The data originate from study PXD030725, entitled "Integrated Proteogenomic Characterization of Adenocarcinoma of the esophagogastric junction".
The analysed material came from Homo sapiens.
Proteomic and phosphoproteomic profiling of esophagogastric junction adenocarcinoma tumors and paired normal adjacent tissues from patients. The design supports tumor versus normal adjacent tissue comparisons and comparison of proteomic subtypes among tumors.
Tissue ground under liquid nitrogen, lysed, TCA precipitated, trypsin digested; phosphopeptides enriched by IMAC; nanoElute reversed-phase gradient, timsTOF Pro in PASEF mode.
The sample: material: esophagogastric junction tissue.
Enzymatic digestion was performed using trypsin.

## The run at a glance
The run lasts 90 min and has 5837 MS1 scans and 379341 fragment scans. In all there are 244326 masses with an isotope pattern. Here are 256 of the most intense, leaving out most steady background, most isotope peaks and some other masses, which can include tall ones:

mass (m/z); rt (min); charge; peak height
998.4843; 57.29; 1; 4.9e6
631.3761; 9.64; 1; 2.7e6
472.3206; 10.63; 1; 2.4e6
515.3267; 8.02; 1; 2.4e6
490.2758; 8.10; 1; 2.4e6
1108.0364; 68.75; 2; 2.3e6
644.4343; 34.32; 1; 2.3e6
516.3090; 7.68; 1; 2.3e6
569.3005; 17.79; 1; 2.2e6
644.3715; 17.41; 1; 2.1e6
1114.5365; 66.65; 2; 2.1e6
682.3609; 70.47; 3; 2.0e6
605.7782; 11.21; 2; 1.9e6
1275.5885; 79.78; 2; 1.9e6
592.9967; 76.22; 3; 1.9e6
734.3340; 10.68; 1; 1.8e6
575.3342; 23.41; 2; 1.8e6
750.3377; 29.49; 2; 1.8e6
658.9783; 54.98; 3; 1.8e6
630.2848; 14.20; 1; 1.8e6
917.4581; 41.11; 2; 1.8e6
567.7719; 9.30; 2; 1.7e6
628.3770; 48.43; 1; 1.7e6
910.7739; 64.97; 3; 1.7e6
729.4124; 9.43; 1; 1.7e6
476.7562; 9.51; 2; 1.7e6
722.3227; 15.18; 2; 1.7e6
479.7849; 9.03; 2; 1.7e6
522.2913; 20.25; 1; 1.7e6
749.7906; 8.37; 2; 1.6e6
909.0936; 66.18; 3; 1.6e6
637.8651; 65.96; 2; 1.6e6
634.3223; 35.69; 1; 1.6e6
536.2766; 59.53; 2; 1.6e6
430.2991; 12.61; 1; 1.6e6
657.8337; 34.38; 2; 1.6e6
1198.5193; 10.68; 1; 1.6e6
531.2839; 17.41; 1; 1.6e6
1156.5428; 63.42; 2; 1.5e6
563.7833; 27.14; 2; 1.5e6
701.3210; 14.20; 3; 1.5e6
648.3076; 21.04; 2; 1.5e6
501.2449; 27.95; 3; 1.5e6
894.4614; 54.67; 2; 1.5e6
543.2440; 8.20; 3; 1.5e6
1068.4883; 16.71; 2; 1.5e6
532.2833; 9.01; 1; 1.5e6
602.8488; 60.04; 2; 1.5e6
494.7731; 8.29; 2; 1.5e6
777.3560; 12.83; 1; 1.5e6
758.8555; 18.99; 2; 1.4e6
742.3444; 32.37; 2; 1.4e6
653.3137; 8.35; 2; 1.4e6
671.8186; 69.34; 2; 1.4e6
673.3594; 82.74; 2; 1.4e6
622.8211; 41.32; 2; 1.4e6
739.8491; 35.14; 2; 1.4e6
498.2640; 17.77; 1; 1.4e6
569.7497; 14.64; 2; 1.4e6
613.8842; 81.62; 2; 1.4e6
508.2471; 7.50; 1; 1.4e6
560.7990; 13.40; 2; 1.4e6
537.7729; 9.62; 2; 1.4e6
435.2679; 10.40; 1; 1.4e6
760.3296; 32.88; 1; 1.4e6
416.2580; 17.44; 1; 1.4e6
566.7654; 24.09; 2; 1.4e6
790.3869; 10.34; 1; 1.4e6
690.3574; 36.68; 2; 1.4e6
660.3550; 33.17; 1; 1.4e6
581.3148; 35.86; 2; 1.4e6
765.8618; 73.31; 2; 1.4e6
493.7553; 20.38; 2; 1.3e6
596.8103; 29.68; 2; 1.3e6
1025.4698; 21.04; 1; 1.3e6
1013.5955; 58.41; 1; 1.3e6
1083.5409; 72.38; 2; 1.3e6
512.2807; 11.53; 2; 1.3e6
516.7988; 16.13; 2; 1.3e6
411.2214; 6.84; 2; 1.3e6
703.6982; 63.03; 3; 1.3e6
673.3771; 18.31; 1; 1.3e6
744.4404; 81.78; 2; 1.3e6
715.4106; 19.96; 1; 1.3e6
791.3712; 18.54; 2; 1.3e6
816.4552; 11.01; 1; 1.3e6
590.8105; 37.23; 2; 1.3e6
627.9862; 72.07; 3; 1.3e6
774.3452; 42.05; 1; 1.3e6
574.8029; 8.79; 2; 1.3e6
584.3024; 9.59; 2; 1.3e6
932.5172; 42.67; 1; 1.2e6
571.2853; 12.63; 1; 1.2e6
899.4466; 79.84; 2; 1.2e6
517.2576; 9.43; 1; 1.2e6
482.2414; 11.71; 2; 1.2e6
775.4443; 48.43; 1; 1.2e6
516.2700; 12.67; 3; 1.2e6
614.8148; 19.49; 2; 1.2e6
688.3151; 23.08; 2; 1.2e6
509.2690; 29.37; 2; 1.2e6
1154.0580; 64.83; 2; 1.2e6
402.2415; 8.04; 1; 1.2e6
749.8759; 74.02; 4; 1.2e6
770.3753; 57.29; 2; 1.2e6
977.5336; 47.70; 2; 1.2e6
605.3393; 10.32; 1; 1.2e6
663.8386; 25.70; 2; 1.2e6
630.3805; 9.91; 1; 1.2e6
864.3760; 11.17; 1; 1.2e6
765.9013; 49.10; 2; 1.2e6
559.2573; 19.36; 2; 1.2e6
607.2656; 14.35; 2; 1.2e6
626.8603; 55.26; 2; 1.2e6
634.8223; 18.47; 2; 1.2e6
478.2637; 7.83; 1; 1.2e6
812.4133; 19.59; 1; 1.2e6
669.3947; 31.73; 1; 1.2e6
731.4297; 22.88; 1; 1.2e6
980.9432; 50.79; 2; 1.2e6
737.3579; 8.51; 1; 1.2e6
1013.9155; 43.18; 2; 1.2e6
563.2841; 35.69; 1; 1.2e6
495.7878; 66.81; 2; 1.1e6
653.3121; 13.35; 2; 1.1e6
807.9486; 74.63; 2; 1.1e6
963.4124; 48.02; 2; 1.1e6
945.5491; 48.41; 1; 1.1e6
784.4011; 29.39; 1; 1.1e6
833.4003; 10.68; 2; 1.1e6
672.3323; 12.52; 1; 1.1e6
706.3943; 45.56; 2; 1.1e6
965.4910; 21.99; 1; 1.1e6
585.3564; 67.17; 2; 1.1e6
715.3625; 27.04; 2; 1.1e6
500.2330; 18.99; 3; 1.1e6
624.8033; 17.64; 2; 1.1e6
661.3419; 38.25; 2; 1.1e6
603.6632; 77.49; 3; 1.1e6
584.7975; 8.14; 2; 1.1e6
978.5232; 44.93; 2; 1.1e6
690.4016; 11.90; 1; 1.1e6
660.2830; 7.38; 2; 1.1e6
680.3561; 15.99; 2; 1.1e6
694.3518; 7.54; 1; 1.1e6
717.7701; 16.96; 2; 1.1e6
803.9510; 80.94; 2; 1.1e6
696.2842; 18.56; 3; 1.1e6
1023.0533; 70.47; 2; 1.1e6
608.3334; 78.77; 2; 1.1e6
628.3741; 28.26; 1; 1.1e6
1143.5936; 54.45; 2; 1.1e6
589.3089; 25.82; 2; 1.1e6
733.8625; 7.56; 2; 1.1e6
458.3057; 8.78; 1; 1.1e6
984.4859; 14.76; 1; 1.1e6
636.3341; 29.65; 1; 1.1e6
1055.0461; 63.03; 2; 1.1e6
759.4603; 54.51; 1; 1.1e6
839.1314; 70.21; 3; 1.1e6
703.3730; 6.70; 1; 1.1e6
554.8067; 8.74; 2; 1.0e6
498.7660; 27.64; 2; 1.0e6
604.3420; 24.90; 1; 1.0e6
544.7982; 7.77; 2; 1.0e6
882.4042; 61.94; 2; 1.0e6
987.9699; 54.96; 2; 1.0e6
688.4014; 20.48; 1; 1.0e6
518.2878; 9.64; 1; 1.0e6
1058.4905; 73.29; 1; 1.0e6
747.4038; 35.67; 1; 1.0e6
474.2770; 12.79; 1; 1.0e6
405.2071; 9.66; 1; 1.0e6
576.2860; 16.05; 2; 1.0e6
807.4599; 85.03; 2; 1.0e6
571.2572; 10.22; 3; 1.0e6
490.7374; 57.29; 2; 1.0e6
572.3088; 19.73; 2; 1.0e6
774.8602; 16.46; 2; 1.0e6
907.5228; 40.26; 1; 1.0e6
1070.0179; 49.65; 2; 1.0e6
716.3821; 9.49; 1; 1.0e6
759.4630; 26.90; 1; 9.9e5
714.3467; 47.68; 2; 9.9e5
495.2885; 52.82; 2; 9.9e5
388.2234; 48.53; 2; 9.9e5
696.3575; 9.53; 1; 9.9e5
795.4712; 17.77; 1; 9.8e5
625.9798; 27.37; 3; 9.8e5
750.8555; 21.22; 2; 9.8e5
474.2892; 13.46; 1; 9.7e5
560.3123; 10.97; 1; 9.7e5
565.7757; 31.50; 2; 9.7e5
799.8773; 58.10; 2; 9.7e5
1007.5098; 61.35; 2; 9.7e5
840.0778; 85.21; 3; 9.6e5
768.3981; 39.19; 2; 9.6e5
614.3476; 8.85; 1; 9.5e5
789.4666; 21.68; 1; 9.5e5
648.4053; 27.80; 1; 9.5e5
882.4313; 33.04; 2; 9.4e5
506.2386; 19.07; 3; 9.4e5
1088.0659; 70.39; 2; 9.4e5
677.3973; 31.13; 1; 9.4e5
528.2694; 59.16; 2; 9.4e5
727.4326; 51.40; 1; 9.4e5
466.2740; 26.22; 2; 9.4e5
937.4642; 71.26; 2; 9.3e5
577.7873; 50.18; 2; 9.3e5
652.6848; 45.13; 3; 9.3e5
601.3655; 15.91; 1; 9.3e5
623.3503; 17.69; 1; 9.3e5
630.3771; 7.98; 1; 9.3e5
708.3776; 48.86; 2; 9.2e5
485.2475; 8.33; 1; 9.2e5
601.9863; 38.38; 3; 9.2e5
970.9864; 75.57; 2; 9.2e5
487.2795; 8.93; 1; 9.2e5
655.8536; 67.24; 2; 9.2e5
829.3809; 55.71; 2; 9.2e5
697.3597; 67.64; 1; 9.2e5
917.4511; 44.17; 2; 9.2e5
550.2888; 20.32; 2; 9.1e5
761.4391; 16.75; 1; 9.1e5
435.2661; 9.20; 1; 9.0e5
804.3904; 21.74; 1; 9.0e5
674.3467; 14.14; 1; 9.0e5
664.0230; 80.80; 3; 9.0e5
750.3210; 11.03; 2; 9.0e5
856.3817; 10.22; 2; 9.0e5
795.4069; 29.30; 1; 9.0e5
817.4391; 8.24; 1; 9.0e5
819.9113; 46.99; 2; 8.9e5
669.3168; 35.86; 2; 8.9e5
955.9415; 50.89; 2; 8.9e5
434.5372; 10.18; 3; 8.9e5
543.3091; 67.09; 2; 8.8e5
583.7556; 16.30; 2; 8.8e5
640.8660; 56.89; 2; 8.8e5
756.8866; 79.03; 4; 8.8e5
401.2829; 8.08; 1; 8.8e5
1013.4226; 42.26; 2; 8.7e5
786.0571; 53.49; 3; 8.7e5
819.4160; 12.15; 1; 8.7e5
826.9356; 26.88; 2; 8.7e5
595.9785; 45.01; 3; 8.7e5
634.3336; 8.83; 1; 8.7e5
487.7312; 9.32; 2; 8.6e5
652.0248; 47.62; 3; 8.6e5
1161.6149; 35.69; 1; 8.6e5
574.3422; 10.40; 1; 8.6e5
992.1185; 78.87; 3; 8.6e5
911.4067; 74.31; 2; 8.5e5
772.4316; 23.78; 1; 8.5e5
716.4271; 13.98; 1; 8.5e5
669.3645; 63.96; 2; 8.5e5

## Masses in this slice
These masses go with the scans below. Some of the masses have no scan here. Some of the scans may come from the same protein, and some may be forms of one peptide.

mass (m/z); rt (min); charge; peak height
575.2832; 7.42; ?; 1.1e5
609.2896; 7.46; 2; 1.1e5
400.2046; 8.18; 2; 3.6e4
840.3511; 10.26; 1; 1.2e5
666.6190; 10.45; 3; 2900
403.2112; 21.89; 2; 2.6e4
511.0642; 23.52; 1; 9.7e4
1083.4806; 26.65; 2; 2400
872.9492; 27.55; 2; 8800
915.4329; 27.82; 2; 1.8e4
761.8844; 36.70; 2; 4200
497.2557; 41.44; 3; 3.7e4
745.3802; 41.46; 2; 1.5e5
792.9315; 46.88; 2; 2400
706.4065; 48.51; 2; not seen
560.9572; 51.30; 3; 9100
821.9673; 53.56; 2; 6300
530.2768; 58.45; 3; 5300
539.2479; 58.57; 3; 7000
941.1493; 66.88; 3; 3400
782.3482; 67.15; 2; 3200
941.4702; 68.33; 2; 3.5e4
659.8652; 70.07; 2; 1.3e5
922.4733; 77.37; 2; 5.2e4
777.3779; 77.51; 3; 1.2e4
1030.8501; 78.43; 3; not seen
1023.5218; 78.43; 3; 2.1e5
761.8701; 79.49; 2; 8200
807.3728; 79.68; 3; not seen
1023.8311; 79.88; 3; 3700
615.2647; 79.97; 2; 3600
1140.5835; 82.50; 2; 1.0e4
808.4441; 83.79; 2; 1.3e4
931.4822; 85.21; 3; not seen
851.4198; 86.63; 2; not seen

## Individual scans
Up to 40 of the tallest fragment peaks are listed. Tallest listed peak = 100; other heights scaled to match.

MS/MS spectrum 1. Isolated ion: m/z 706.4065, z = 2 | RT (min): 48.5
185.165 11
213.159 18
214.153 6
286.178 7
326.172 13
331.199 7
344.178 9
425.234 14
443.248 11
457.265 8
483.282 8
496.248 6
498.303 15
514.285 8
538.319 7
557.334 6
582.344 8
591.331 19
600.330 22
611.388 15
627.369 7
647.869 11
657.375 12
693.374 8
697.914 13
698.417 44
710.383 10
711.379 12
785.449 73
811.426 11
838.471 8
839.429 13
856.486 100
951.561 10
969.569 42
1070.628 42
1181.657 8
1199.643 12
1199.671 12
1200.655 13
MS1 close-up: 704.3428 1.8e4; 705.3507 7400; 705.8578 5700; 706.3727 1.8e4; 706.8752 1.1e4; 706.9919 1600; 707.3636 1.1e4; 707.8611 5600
Candidate peptides: {"VLETLASSLHTLK": "near certain"}
Ions assigned:
185.17,a2+
213.16,b2+
326.17,internal LET-H2O
344.18,internal LET
425.23,b4-H2O+
443.25,b4+
457.27,internal LETL
498.30,y4+
538.32,b5-H2O+
591.33,y11-H2O++
600.33,y11++
611.39,y5+
627.37,b6+
647.87,y12-H2O++
698.42,y6+
785.45,y7+
838.47,y8-H2O+
856.49,y8+
951.56,y9-H2O+
969.57,y9+
1181.66,y11-H2O+

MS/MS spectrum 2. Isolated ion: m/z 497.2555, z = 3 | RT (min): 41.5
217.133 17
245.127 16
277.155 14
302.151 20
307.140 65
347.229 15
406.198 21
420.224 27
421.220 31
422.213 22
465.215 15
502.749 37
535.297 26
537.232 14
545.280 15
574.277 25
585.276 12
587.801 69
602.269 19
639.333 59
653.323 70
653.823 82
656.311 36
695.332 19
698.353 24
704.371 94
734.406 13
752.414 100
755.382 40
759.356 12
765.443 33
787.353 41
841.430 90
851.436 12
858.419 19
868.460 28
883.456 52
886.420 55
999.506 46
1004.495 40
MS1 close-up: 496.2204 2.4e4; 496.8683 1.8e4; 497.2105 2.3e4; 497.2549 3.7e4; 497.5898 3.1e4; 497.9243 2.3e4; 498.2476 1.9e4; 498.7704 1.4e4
Candidate peptides: {"ALMGLYHGQVLC(+57.02)K": "near certain"}
Ions assigned:
302.15,internal LMG
307.14,y2+
420.22,y3+
421.22,y7++
422.21,b8++
465.22,internal MGLY
502.75,y8++
587.80,y10++
653.32,y11++
653.82,y11++ iso1
704.37,y6+
841.43,y7+
1004.50,y8+

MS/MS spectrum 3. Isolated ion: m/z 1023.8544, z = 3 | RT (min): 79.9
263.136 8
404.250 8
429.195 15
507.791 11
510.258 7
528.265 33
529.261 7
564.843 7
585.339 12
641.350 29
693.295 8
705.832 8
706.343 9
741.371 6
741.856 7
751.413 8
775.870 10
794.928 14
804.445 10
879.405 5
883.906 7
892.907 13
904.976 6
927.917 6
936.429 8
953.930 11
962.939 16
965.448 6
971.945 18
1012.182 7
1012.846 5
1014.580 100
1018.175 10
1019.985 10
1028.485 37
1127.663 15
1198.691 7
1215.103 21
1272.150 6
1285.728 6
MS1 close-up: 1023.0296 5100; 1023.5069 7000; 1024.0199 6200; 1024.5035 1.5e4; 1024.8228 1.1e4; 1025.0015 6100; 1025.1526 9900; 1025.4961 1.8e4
Candidate peptides: {"EVEAVIPDHC(+57.02)IFASN(+0.98)TSALPISEIAAVSK": "likely"}
Ions assigned:
404.25,y4+
429.20,b4+
507.79,y10++
510.26,b5-H2O+
528.27,b5+
641.35,b6+
705.83,b12++
741.37,b13++
751.41,y15++
775.87,b14-H2O++
794.93,y16++
804.45,y8+
883.91,b16-H2O++
892.91,b16++
927.92,b17-NH3++
936.43,b17++
962.94,b18-H2O++
971.95,b18++
1014.58,y10+
1018.18,prec-NH3+++
1019.99,b19-NH3++
1028.49,b19++
1127.66,y11+
1198.69,y12+
1215.10,y23++
1285.73,y13+

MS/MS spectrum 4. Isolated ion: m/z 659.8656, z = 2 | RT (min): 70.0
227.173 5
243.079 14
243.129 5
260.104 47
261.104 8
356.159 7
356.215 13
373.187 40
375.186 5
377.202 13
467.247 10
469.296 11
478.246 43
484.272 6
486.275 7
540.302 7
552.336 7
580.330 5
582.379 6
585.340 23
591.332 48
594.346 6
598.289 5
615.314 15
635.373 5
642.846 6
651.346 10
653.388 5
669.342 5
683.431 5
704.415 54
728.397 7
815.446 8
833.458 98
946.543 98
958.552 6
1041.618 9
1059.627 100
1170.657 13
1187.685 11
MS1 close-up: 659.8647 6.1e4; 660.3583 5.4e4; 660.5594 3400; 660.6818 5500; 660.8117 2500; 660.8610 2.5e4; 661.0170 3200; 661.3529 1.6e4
Candidate peptides: {"MQLLEIITTEK": "near certain"}
Ions assigned:
227.17,internal LL
243.08,b2-NH3+
260.10,b2+
356.16,b3-NH3+
356.22,internal LLE
373.19,b3+
377.20,y3+
469.30,internal LLEI
478.25,y4+
484.27,internal QLLE
486.28,b4+
585.34,y10-H2O++
591.33,y5+
594.35,y10++
598.29,b5-NH3+
615.31,b5+
651.35,prec-NH3++
704.42,y6+
728.40,b6+
815.45,y7-H2O+
833.46,y7+
946.54,y8+
1041.62,y9-H2O+
1059.63,y9+
1170.66,y10-NH3+
1187.69,y10+

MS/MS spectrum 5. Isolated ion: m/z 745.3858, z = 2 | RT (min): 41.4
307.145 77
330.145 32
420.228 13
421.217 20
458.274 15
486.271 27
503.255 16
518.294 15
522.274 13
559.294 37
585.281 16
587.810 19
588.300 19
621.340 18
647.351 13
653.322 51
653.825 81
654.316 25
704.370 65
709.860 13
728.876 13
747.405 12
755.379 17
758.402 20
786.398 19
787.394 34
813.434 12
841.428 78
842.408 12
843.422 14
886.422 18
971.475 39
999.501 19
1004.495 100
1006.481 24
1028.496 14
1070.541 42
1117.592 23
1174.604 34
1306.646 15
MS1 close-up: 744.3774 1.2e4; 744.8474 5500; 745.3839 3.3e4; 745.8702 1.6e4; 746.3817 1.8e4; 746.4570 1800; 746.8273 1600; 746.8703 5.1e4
Same neutral mass as scan 2, at another charge and at about the same time. The peaks in common include scan 2's y2+, y3+, y6+, y7+, y7++, y8+, y10++ and y11++.
Candidate peptides: {"ALMGLYHGQVLC(+57.02)K": "near certain"}
Ions assigned:
307.15,y2+
420.23,y3+
421.22,y7++
486.27,b5+
559.29,y9++
587.81,y10++
647.35,y5+
653.32,y11++
653.83,y11++ iso1
704.37,y6+
709.86,y12++
758.40,a7+
786.40,b7+
841.43,y7+
843.42,b8+
971.48,b9+
1004.50,y8+
1070.54,b10+
1117.59,y9+
1174.60,y10+

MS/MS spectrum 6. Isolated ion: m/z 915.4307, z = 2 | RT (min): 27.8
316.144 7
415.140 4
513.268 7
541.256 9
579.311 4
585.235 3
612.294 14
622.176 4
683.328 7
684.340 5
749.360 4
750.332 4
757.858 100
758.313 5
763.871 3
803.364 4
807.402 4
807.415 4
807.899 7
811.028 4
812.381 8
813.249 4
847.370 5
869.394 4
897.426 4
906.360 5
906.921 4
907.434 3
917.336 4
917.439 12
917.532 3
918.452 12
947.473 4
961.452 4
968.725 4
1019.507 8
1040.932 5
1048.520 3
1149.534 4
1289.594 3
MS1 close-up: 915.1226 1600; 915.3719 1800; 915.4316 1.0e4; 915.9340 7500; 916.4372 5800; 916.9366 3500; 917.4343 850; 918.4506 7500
Candidate peptides: {"GYNWYKGETVDAN(+0.98)RR": "long shot", "GYNWYKGETVDANRR selected as M+1": "long shot"}
The extra dalton could be deamidation or an isotope peak.
Ions assigned under the best match:
750.33,b13++
812.38,b6+
869.39,b7+
906.92,prec-NH3++
961.45,y8+

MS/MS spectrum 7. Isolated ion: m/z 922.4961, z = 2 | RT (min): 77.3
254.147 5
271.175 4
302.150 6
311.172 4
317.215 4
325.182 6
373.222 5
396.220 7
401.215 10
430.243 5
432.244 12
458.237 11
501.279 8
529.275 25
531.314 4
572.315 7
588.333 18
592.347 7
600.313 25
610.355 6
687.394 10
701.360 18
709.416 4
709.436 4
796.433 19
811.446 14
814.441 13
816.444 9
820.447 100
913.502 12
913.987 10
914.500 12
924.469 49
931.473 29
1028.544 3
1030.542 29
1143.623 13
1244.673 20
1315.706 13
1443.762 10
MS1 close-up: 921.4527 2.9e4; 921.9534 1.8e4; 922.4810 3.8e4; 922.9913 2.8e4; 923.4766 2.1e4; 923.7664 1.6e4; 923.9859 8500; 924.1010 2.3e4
Candidate peptides: {"GFPVGAATLVDEVGVDVAK": "near certain"}
Ions assigned:
254.15,internal PVG
302.15,b3+
317.22,y3+
373.22,a4+
396.22,internal PVGAA
401.22,b4+
430.24,a5+
432.24,y4+
458.24,b5+
501.28,a6+
529.28,b6+
531.31,y5+
572.32,y11++
588.33,y6+
600.31,b7+
687.39,y7+
701.36,b8+
796.43,b9-H2O+
811.45,y17-H2O++
814.44,b9+
816.44,y8+
820.45,y17++
913.50,b10+
913.99,prec-NH3++
914.50,b10+ iso1
931.47,y9+
1028.54,b11+
1030.54,y10+
1143.62,y11+
1244.67,y12+
1315.71,y13+
1443.76,y15+

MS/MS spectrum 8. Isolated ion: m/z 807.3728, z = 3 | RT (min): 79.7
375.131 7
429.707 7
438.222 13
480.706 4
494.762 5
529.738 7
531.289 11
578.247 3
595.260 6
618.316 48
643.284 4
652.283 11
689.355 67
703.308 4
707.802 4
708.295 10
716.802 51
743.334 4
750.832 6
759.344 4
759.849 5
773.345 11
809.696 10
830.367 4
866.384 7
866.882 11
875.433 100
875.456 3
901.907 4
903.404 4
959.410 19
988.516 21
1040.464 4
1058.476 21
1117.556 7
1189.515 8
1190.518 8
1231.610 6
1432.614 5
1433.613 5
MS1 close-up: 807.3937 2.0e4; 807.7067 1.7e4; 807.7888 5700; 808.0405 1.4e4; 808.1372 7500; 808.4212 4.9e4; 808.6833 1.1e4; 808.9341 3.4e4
Candidate peptides: {"ELHSEFSEVMNEIWASDQIR": "near certain"}
Ions assigned:
375.13,internal MNE
429.71,y7-NH3++
438.22,y7++
494.76,y8++
529.74,b9++
531.29,y4+
595.26,b10++
618.32,y5+
643.28,b11-H2O++
652.28,b11++
689.36,y6+
707.80,b12-H2O++
708.30,b12-NH3++
716.80,b12++
743.33,b6+
773.35,b13++
830.37,b7+
866.38,b14++
866.88,b14++ iso1
875.43,y7+
901.91,b15++
959.41,b8+
988.52,y8+
1040.46,b9-H2O+
1058.48,b9+
1117.56,y9+
1189.52,b10+
1190.52,b10+ iso1
1231.61,y10+
1432.61,b12+
1433.61,b12+ iso1

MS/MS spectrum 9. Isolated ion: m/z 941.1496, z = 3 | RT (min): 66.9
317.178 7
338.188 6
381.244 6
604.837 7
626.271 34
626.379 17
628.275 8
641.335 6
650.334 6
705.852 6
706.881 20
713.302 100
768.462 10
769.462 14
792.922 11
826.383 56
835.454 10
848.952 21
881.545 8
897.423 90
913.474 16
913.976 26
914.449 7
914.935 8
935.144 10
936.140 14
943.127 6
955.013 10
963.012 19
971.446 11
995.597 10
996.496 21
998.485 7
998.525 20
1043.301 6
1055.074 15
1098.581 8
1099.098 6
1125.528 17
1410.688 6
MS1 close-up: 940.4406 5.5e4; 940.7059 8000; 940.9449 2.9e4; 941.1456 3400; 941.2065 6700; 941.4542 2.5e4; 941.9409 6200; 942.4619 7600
Candidate peptides: {"STKPIVAAINGSC(+57.02)LGGGLEVAISC(+57.02)QYR": "near certain"}
Ions assigned:
317.18,b3+
338.19,y2+
626.27,y4+
626.38,b6+
641.34,b13-H2O++
650.33,b13++
706.88,b14++
713.30,y5+
768.46,b8+
826.38,y6+
848.95,b18++
881.55,b9+
897.42,y7+
913.47,b19++
913.98,b19++ iso1
935.14,prec-H2O+++
963.01,b20++
995.60,b10+
996.50,y8+
998.53,b21++
1055.07,b22++
1098.58,b23++
1125.53,y9+

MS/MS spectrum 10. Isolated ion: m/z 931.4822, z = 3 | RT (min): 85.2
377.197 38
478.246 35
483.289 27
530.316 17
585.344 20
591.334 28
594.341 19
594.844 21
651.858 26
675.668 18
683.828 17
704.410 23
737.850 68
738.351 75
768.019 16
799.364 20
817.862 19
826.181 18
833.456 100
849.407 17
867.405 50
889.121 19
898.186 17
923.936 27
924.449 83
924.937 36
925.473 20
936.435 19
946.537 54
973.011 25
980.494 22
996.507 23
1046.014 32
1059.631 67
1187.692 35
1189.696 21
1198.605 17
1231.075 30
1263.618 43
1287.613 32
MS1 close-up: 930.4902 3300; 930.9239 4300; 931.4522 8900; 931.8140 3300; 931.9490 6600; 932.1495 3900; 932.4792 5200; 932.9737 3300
Candidate peptides: {"VIGMHYFSPVDK(+100.02)MQLLEIITTEK": "long shot"}
Ions assigned:
377.20,y3+
478.25,y4+
530.32,y9++
585.34,y10-H2O++
591.33,y5+
594.34,y10++
594.84,y10++ iso1
704.41,y6+
737.85,b12++
738.35,b12++ iso1
799.36,internal PVDK(+100.02)MQ
833.46,y7+
867.41,b14++
923.94,b15++
925.47,prec-H2O+++
946.54,y8+
973.01,y16++
980.49,b16++
1059.63,y9+
1187.69,y10+

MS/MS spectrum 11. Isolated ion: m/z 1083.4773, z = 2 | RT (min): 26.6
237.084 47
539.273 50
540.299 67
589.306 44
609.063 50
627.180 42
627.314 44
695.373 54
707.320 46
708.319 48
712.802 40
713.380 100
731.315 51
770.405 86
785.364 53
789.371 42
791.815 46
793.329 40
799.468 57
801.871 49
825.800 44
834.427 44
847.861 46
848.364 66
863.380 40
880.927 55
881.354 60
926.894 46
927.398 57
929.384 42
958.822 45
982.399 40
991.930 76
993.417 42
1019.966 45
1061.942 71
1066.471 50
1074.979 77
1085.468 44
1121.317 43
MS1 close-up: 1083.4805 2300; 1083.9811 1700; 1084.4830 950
Candidate peptides: {"AIEASLQGC(+57.02)C(+57.02)SEAEAQQTGR": "very likely"}
Ions assigned:
589.31,y5+
695.37,b7-H2O+
713.38,b7+
770.41,b8+
789.37,y7+
847.86,y15++
848.36,y15++ iso1
926.89,y17++
927.40,y17++ iso1
982.40,y18-H2O++
1074.98,prec-NH3++

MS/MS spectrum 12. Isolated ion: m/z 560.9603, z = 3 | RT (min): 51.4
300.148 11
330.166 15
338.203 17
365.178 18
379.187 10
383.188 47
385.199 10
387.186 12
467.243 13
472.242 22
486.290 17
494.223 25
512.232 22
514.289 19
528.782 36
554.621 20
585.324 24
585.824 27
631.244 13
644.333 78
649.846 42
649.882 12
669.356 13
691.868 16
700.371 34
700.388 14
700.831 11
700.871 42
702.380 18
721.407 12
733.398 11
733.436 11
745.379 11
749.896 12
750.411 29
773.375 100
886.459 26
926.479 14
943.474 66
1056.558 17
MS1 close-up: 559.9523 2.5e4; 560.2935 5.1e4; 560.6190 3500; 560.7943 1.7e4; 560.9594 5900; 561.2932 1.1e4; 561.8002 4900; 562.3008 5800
Candidate peptides: {"(-18.01)-EAVTEILGIEPDREK": "likely"}
Ions assigned:
330.17,internal VTE
365.18,b4-H2O+
383.19,b4+
387.19,y6++
472.24,y8++
494.22,b5-H2O+
512.23,b5+
528.78,y9++
585.32,y10++
585.82,y10++ iso1
644.33,y5+
649.85,y11++
691.87,y12-NH3++
700.37,y12++
700.87,y12++ iso1
749.90,y13++
773.38,y6+
886.46,y7+
943.47,y8+
1056.56,y9+

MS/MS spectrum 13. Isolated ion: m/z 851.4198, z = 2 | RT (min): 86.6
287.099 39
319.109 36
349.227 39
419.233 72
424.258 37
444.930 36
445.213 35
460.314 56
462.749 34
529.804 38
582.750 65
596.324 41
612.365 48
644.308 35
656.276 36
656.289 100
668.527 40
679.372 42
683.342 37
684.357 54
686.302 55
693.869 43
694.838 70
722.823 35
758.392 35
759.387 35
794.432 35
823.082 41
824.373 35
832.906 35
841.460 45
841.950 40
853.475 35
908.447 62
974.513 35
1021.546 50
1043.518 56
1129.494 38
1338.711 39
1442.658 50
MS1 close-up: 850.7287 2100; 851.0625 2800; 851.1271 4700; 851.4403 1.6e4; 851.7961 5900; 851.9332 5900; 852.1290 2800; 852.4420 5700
Candidate peptides: unassigned

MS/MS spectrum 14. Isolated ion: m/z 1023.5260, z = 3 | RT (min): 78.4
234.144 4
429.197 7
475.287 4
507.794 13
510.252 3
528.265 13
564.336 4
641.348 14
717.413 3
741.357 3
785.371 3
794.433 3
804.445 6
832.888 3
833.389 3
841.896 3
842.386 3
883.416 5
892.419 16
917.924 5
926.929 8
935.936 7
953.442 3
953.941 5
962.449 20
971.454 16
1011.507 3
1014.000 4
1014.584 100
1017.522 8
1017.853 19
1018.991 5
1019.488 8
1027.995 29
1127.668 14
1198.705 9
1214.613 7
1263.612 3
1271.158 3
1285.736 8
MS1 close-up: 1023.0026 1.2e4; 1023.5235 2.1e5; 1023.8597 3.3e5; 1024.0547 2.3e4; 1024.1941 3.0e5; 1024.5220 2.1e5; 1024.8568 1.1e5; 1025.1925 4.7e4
Candidate peptides: {"EVEAVIPDHC(+57.02)IFASNTSALPISEIAAVSK": "near certain"}
Ions assigned:
234.14,y2+
429.20,b4+
475.29,y5+
507.79,y10++
510.25,b5-H2O+
528.27,b5+
564.34,y11++
641.35,b6+
717.41,y7+
741.36,b13++
794.43,y16++
804.45,y8+
832.89,b15-H2O++
833.39,b15-NH3++
841.90,b15++
883.42,b16-H2O++
892.42,b16++
926.93,b17-H2O++
935.94,b17++
962.45,b18-H2O++
971.45,b18++
1014.58,y10+
1017.52,prec-H2O+++
1017.85,prec-NH3+++
1018.99,b19-H2O++
1019.49,b19-NH3++
1028.00,b19++
1127.67,y11+
1198.71,y12+
1214.61,y23++
1263.61,b11+
1271.16,y24++
1285.74,y13+

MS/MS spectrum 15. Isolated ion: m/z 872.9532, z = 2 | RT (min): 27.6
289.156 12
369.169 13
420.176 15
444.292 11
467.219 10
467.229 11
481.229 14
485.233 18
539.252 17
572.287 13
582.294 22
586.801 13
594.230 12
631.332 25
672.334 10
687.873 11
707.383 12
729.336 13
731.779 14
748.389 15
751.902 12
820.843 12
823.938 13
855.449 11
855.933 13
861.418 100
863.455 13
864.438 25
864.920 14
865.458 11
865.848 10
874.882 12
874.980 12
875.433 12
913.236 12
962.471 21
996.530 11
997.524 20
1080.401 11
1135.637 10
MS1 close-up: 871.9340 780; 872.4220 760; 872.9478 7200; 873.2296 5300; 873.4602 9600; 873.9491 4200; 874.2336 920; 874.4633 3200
Candidate peptides: {"VISNQQITPGPAYSNR": "likely"}
Ions assigned:
289.16,y2+
539.25,y4+
861.42,y8+
864.44,prec-NH3++
962.47,y9+

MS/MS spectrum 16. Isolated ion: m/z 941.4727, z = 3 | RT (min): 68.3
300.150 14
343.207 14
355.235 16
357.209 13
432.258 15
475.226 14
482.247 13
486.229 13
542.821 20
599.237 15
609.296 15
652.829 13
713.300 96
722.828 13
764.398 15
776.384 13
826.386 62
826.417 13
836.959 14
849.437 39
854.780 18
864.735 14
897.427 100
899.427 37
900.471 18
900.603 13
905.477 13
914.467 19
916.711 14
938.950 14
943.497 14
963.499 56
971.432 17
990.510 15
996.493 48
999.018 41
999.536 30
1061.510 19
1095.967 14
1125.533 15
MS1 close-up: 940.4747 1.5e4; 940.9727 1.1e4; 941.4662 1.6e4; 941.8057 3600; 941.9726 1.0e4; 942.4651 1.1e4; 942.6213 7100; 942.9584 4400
Against scan 9, this peptide measures about 0.97 Da heavier. Shared peaks include that scan's y5+, y6+, y7+, y8+ and y9+. Moved by the same mass, divided by the ion's charge: that scan's b18++ to 849.44, b20++ to 963.50, b21++ to 999.02.
Candidate peptides: {"STKPIVAAIN(+0.98)GSC(+57.02)LGGGLEVAISC(+57.02)QYR": "likely"}
Ions assigned:
300.15,b3-NH3+
355.24,internal IVAA
713.30,y5+
764.40,b16++
826.39,y6+
849.44,b18++
897.43,y7+
963.50,b20++
971.43,y18++
990.51,b21-NH3++
996.49,y8+
999.02,b21++
1125.53,y9+

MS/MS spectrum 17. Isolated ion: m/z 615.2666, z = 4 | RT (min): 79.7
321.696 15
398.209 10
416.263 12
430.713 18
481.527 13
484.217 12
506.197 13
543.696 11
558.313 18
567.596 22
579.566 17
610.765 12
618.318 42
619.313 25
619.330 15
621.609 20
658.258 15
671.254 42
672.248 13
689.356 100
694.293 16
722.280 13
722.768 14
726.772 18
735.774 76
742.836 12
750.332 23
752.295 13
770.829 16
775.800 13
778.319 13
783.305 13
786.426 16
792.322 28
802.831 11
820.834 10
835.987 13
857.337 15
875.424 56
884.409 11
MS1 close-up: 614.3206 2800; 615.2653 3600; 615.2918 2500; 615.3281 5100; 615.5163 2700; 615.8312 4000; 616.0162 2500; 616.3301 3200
Candidate peptides: {"ELHSEFSEVMNEIWASDQIR, carrying a calcium ion in place of two protons (+37.947 Da) at an undetermined site": "toss-up"}
Ions assigned:
416.26,y3+
610.77,prec-H2O++++
618.32,y5+
671.25,b11++
689.36,y6+
726.77,b12-H2O++
735.77,b12++
783.31,b13-H2O++
792.32,b13++
875.42,y7+

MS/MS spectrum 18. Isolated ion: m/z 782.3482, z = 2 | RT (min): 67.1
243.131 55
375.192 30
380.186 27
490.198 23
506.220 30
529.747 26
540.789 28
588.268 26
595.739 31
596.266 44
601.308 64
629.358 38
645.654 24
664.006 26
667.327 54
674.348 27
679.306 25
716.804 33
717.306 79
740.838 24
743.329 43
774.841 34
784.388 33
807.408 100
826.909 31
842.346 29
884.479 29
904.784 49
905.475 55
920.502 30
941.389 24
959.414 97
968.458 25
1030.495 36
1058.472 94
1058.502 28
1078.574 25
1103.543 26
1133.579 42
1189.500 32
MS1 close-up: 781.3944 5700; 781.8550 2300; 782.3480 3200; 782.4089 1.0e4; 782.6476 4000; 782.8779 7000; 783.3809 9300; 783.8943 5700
Against scan 8, the neutral mass is about 856.41 Da lighter. Recurring here: scan 8's b6+, b8+, b9+, b9++, b10+ and b12++. Moved by the same mass: that scan's y10+ to 375.19 (y3+ here).
Candidate peptides: {"ELHSEFSEVMNEI": "near certain"}
Ions assigned:
243.13,b2+
375.19,y3+
380.19,b3+
506.22,y4+
529.75,b9++
588.27,y5-NH3+
596.27,b5+
716.80,b12++
717.31,y6-NH3+
743.33,b6+
941.39,b8-H2O+
959.41,b8+
968.46,y8+
1058.47,b9+
1189.50,b10+

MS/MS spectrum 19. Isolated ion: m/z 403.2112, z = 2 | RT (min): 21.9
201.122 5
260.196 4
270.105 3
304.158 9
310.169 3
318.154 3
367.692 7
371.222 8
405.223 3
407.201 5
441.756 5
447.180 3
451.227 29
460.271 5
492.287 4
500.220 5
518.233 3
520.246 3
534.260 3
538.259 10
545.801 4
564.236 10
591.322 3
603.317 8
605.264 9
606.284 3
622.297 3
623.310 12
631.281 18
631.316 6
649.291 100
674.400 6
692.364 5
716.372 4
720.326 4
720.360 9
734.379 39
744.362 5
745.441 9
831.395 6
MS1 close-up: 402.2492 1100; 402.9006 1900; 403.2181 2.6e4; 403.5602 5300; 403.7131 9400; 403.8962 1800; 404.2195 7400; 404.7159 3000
Candidate peptides: {"ALT(-18.01)SFER": "very likely"}
Ions assigned:
304.16,y2+
367.69,y6++
451.23,y3+
520.25,y4-H2O+
538.26,y4+
716.37,y6-H2O+
734.38,y6+

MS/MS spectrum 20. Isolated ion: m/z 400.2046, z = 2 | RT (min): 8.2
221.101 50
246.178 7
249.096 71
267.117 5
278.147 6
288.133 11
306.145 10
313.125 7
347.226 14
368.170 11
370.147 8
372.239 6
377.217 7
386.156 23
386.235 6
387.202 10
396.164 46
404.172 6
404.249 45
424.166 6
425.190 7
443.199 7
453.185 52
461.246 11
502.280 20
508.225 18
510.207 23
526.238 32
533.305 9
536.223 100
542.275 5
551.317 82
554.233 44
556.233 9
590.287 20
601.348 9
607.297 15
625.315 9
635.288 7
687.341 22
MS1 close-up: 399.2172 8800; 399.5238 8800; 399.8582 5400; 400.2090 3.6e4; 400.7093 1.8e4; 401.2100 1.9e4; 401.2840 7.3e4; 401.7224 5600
Candidate peptides: {"(-18.01)-EHFGTVK": "toss-up"}
Ions assigned:
221.10,a2+
246.18,y2+
249.10,b2+
288.13,internal FGT-H2O
306.15,internal FGT
347.23,y3+
368.17,a3+
386.24,y4-H2O+
396.16,b3+
404.25,y4+
425.19,a4+
443.20,internal HFGT
453.19,b4+
526.24,a5+
533.31,y5-H2O+
536.22,b5-H2O+
551.32,y5+
554.23,b5+
635.29,b6-H2O+

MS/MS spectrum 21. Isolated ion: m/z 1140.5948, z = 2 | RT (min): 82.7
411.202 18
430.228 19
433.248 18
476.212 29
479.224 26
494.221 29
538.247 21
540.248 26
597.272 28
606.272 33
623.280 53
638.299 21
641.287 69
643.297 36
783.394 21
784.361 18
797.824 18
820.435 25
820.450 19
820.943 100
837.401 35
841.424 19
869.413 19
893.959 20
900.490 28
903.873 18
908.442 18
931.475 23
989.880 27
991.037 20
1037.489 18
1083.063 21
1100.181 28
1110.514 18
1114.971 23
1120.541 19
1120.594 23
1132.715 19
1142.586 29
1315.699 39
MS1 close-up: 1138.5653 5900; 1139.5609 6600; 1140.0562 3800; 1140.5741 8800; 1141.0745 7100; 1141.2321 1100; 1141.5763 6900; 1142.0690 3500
Relative to scan 7, the neutral mass is about 436.20 Da heavier. Recurring here: that scan's y9+, y13+ and y17++. Moved by the same mass: that scan's b4+ to 837.40 (b8+ here).
Candidate peptides: {"TTSFGFPVGAATLVDEVGVDVAK": "toss-up"}
Ions assigned:
476.21,b5-H2O+
494.22,b5+
623.28,b6-H2O+
641.29,b6+
820.45,y17++
837.40,b8+
893.96,y18++
931.48,y9+
1315.70,y13+

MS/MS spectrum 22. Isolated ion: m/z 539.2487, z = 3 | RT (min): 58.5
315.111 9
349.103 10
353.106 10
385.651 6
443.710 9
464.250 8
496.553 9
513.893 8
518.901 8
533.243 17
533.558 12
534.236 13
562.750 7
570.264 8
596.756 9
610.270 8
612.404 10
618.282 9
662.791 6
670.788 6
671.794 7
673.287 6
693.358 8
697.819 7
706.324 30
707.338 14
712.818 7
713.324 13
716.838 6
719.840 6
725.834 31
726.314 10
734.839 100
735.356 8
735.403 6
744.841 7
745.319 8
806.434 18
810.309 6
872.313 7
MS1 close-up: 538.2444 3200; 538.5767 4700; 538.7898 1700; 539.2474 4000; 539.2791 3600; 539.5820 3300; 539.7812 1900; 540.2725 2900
Candidate peptides: {"FGGGNPELLTQMVSK plus a calcium ion in place of two protons (+37.947 Da), site not determined": "toss-up"}
Ions assigned:
464.25,y4+
533.24,prec-H2O+++
693.36,y6+
697.82,y13-NH3++
706.32,y13++
725.83,y14-H2O++
726.31,y14-NH3++
734.84,y14++
806.43,y7+
810.31,b8+

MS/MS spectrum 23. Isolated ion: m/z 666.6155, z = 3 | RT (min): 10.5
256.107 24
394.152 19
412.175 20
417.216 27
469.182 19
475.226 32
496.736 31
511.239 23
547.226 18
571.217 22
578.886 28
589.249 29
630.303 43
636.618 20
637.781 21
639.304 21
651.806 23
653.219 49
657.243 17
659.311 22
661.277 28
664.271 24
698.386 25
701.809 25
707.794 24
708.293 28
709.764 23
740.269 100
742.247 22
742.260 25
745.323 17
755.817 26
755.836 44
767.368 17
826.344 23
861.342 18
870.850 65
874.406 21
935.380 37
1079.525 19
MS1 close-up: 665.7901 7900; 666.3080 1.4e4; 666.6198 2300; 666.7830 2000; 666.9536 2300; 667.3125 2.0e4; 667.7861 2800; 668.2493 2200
Candidate peptides: {"KEAC(+57.02)PTGLYTHSGEC(+57.02)C(+57.02)K": "toss-up"}
Ions assigned:
571.22,y9++
740.27,y6+
826.34,y14-H2O++
870.85,y15++
935.38,y16++

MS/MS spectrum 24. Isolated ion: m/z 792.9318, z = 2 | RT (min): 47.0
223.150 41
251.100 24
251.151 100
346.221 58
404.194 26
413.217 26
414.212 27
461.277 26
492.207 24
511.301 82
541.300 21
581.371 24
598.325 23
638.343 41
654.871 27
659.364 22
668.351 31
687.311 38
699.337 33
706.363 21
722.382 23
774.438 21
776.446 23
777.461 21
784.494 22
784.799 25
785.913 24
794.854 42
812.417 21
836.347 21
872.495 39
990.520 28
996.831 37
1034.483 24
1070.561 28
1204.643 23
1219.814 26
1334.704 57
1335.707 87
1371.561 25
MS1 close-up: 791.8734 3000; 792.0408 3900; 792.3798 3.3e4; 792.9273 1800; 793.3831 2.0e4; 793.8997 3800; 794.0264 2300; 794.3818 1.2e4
Candidate peptides: {"HLLFSDVAAQQSLR": "very likely"}
Ions assigned:
251.15,b2+
346.22,b3-H2O+
461.28,internal LLFS
511.30,b4+
598.33,b5+
812.42,b7+
872.50,y8+
1334.70,y12+
1335.71,y12+ iso1

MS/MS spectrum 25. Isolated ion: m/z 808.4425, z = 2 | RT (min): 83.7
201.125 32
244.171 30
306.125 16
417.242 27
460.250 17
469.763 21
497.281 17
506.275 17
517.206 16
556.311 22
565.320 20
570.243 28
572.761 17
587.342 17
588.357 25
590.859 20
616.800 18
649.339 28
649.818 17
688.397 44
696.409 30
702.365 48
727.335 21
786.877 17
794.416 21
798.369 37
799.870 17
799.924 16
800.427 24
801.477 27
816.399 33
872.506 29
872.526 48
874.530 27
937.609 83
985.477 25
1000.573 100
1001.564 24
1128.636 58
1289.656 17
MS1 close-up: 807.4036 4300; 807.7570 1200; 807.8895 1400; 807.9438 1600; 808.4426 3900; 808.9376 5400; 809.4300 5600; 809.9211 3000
Candidate peptides: {"SLTWQQALTGLLER": "near certain"}
Ions assigned:
201.13,b2+
417.24,y3+
556.31,y10-NH3++
587.34,y5+
649.34,y11-NH3++
688.40,y6+
727.34,b6-NH3+
798.37,b7-NH3+
799.92,prec-NH3++
800.43,prec-NH3++ iso1
801.48,y7+
872.53,y8+
1000.57,y9+
1128.64,y10+

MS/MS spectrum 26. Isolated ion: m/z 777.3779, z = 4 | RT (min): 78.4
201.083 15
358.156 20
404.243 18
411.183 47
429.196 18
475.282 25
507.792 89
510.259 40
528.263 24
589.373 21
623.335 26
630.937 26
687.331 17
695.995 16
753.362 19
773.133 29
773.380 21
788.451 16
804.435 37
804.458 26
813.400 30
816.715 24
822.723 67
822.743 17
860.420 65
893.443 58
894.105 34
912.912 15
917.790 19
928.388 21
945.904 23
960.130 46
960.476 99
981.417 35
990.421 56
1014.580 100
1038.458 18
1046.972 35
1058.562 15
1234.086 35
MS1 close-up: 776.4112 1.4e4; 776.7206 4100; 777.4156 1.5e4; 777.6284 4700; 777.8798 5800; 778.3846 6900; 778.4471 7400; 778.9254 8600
Candidate peptides: {"EVEAVIPDHC(+57.02)IFASNTSALPISEIAAVSK and a calcium ion in place of two protons (+37.947 Da), position not fixed by the fragments": "toss-up"}
Ions assigned:
358.16,b3+
404.24,y4+
411.18,b4-H2O+
429.20,b4+
475.28,y5+
507.79,y10++
510.26,b5-H2O+
528.26,b5+
623.34,b6-H2O+
773.13,prec-NH3++++
773.38,prec-NH3++++ iso1
804.44,y8+
822.72,y23+++
860.42,y24+++
893.44,y25+++
945.90,b17-H2O++
960.13,y27+++
981.42,b18-H2O++
990.42,b18++
1014.58,y10+
1038.46,b19-NH3++
1046.97,b19++

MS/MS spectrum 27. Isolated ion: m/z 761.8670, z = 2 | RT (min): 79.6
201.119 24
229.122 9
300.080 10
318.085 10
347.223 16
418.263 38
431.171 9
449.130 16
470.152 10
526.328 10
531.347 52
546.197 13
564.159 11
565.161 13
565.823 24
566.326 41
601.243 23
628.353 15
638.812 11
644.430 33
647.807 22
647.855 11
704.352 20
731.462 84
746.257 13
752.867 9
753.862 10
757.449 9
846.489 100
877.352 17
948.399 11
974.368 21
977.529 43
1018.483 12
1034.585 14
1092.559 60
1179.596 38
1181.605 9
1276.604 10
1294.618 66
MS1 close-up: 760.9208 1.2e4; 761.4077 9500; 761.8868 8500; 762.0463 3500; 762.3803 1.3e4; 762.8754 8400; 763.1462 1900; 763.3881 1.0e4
Candidate peptides: {"DLN(+0.98)SDMDSILASLK": "near certain"}
Ions assigned:
201.12,a2+
229.12,b2+
347.22,y3+
418.26,y4+
431.17,b4+
449.13,internal N(+0.98)SDM
531.35,y5+
546.20,b5+
638.81,y12-H2O++
644.43,y6+
647.81,y12++
704.35,y13++
731.46,y7+
752.87,prec-H2O++
846.49,y8+
974.37,b9-H2O+
977.53,y9+
1092.56,y10+
1179.60,y11+
1276.60,y12-H2O+
1294.62,y12+

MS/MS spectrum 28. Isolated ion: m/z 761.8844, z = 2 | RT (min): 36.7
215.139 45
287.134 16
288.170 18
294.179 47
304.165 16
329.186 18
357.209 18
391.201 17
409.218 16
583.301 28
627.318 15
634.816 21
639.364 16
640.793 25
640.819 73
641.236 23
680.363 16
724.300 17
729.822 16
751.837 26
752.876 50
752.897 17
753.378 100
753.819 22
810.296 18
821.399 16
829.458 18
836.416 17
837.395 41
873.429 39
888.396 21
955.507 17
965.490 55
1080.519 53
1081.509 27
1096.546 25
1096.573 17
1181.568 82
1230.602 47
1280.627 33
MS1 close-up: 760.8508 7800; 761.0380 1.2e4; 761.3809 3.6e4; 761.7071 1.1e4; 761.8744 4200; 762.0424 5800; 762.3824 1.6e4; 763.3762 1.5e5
Candidate peptides: {"EIVTDKEDALDFK": "near certain"}
Ions assigned:
215.14,a2+
294.18,y2+
391.20,y3-H2O+
640.82,y11++
752.88,prec-H2O++
753.38,prec-NH3++
837.40,y7+
965.49,y8+
1080.52,y9+
1096.55,b10-H2O+
1181.57,y10+
1280.63,y11+

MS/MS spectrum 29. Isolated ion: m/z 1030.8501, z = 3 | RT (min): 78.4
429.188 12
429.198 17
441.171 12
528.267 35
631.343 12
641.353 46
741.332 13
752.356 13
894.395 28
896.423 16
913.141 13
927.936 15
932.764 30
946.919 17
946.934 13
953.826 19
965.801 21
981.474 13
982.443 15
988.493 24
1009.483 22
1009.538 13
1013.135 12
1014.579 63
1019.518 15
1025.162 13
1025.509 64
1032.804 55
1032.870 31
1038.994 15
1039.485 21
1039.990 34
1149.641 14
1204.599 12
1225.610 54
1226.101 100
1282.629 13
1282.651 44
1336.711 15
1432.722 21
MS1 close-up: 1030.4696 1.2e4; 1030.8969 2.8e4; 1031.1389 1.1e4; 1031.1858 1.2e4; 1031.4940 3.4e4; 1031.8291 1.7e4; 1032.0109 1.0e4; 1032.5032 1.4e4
Candidate peptides: {"EVEAVIPDHC(+57.02)IFASNTSALPISEIAAVSK and a sodium ion in place of a proton (+21.982 Da), position not fixed by the fragments": "toss-up"}
Ions assigned:
429.20,b4+
528.27,b5+
641.35,b6+
752.36,b13++
894.40,b16-H2O++
946.92,b17++
982.44,b18++
1014.58,y10+
1025.16,prec-NH3+++
1038.99,b19++
1225.61,y23++
1226.10,y23++ iso1

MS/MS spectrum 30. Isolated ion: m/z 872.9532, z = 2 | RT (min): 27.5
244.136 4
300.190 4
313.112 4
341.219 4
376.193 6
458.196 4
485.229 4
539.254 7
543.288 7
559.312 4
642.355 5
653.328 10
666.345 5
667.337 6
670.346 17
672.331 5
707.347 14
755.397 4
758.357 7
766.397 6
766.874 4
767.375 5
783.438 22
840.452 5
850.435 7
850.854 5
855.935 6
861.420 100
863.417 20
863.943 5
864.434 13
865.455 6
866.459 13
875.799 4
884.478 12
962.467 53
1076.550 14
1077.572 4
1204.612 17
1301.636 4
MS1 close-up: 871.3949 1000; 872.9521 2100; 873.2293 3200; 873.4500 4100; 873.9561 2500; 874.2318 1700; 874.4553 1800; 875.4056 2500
Candidate peptides: {"VISNQQITPGPAYSNR": "near certain"}
Ions assigned:
300.19,b3+
376.19,y3+
458.20,internal SNQQ
539.25,y4+
642.36,a6+
653.33,b6-NH3+
666.35,y12++
670.35,b6+
707.35,y6+
758.36,y14-NH3++
766.40,b7-NH3+
766.87,y14++
767.38,y14++ iso1
783.44,b7+
861.42,y8+
863.94,prec-H2O++
864.43,prec-NH3++
866.46,b8-H2O+
884.48,b8+
962.47,y9+

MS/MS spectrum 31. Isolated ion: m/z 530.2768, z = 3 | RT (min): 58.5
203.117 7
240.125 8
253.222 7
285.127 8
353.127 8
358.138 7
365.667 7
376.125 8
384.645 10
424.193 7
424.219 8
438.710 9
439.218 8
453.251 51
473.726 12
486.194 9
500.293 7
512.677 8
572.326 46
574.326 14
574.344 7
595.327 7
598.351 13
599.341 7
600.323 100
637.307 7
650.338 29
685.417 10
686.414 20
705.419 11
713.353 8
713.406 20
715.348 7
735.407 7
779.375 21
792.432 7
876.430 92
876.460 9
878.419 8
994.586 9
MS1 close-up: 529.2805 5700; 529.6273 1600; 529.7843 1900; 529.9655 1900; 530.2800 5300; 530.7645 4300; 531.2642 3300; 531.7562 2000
Candidate peptides: {"RPAQFLPEMVAAMK": "very likely"}
Ions assigned:
453.25,b4+
572.33,a5+
600.32,b5+
650.34,y6+
685.42,a6+
713.35,b13-NH3++
713.41,b6+
779.38,y7+
876.43,y8+

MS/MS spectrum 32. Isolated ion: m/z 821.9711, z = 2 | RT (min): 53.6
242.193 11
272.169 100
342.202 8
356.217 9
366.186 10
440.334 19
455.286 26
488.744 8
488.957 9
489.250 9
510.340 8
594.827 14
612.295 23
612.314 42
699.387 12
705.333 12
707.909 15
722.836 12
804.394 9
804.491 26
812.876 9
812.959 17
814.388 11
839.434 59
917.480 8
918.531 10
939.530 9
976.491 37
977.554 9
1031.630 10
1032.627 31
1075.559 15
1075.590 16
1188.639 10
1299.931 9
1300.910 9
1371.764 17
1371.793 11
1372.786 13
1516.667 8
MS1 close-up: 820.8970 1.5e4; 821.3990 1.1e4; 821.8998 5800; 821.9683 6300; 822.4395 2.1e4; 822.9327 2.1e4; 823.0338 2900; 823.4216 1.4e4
Candidate peptides: {"EVLLLVHNLPQDPR": "near certain"}
Ions assigned:
272.17,y2+
342.20,b3+
455.29,b4+
488.74,y8++
489.25,y8++ iso1
594.83,y10++
612.31,y5+
699.39,y12-NH3++
707.91,y12++
804.49,b7+
812.96,prec-H2O++
839.43,y7+
918.53,b8+
976.49,y8+
1031.63,b9+
1075.56,y9+
1188.64,y10+
1371.76,b12+

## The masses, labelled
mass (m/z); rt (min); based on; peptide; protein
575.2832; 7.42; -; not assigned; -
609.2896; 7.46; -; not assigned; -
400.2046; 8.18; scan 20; (-18.01)-EHFGTVK (uncertain); TSN, if the peptide is right
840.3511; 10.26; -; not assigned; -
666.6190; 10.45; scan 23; KEAC(+57.02)PTGLYTHSGEC(+57.02)C(+57.02)K (uncertain); NGFR, if the peptide is right
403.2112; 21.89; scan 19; ALT(-18.01)SFER; HADHA
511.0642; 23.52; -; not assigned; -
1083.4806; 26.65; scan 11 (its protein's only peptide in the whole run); AIEASLQGC(+57.02)C(+57.02)SEAEAQQTGR; GARRE1 (rests on one peptide)
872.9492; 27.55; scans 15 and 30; VISNQQITPGPAYSNR; CEACAM8
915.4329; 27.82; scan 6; GYNWYKGETVDAN(+0.98)RR (only a guess); CEACAM8, if the peptide is right
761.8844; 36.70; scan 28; EIVTDKEDALDFK; CDK13
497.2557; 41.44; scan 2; ALMGLYHGQVLC(+57.02)K; HADHA
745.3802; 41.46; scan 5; ALMGLYHGQVLC(+57.02)K; HADHA
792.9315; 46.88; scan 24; HLLFSDVAAQQSLR; LRRC41
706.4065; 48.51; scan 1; VLETLASSLHTLK; LRRC41
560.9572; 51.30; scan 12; (-18.01)-EAVTEILGIEPDREK (uncertain); TSN, if the peptide is right
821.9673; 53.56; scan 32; EVLLLVHNLPQDPR; CEACAM8
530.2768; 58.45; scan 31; RPAQFLPEMVAAMK; LRRC41
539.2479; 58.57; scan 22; FGGGNPELLTQMVSK, carrying a calcium ion in place of two protons (+37.947 Da) at an undetermined site (only a guess); HADHA, if the peptide is right
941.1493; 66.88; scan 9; STKPIVAAINGSC(+57.02)LGGGLEVAISC(+57.02)QYR; HADHA
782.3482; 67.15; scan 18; ELHSEFSEVMNEI; HADHA
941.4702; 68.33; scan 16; STKPIVAAIN(+0.98)GSC(+57.02)LGGGLEVAISC(+57.02)QYR (uncertain); HADHA, if the peptide is right
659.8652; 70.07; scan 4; MQLLEIITTEK; HADHA
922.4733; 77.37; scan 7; GFPVGAATLVDEVGVDVAK; HADHA
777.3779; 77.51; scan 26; EVEAVIPDHC(+57.02)IFASNTSALPISEIAAVSK + a calcium ion in place of two protons (+37.947 Da) (site open) (only a guess); HADHA, if the peptide is right
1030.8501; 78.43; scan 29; EVEAVIPDHC(+57.02)IFASNTSALPISEIAAVSK plus a sodium ion in place of a proton (+21.982 Da), site not determined (only a guess); HADHA, if the peptide is right
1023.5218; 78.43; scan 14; EVEAVIPDHC(+57.02)IFASNTSALPISEIAAVSK; HADHA
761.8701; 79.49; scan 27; DLN(+0.98)SDMDSILASLK; HADHA
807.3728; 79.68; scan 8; ELHSEFSEVMNEIWASDQIR; HADHA
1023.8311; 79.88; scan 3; EVEAVIPDHC(+57.02)IFASN(+0.98)TSALPISEIAAVSK (uncertain); HADHA, if the peptide is right
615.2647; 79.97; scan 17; ELHSEFSEVMNEIWASDQIR with a calcium ion in place of two protons (+37.947 Da); the site is not settled (only a guess); HADHA, if the peptide is right
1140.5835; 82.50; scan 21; TTSFGFPVGAATLVDEVGVDVAK (uncertain); HADHA, if the peptide is right
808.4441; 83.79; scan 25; SLTWQQALTGLLER; NT5DC2
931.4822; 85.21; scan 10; VIGMHYFSPVDK(+100.02)MQLLEIITTEK (only a guess); HADHA, if the peptide is right
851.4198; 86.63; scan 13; not assigned; -

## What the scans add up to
- Scans 1, 24 and 31: 3 peptides of Leucine-rich repeat-containing protein 41 (LRRC41, Q15345). These scans cover residues 187-199, 202-215 and 686-699 of its 812 residues.
- Scans 2, 4, 5, 7, 8, 9, 14, 18, 19 and 27: 9 peptides of Trifunctional enzyme subunit alpha, mitochondrial (HADHA, P40939). These scans cover residues 67-86, 133-159, 338-350, 416-422, 461-489, 506-516, 579-597 and 647-660 of its 763 residues. Scans 3, 10, 16, 17, 21, 22, 26 and 29 may belong here too.
- Scans 30 and 32: 2 peptides of Cell adhesion molecule CEACAM8 (CEACAM8, P31997). These scans cover residues 50-63 and 83-98 of its 349 residues. Scans 6 and 15 may belong here too.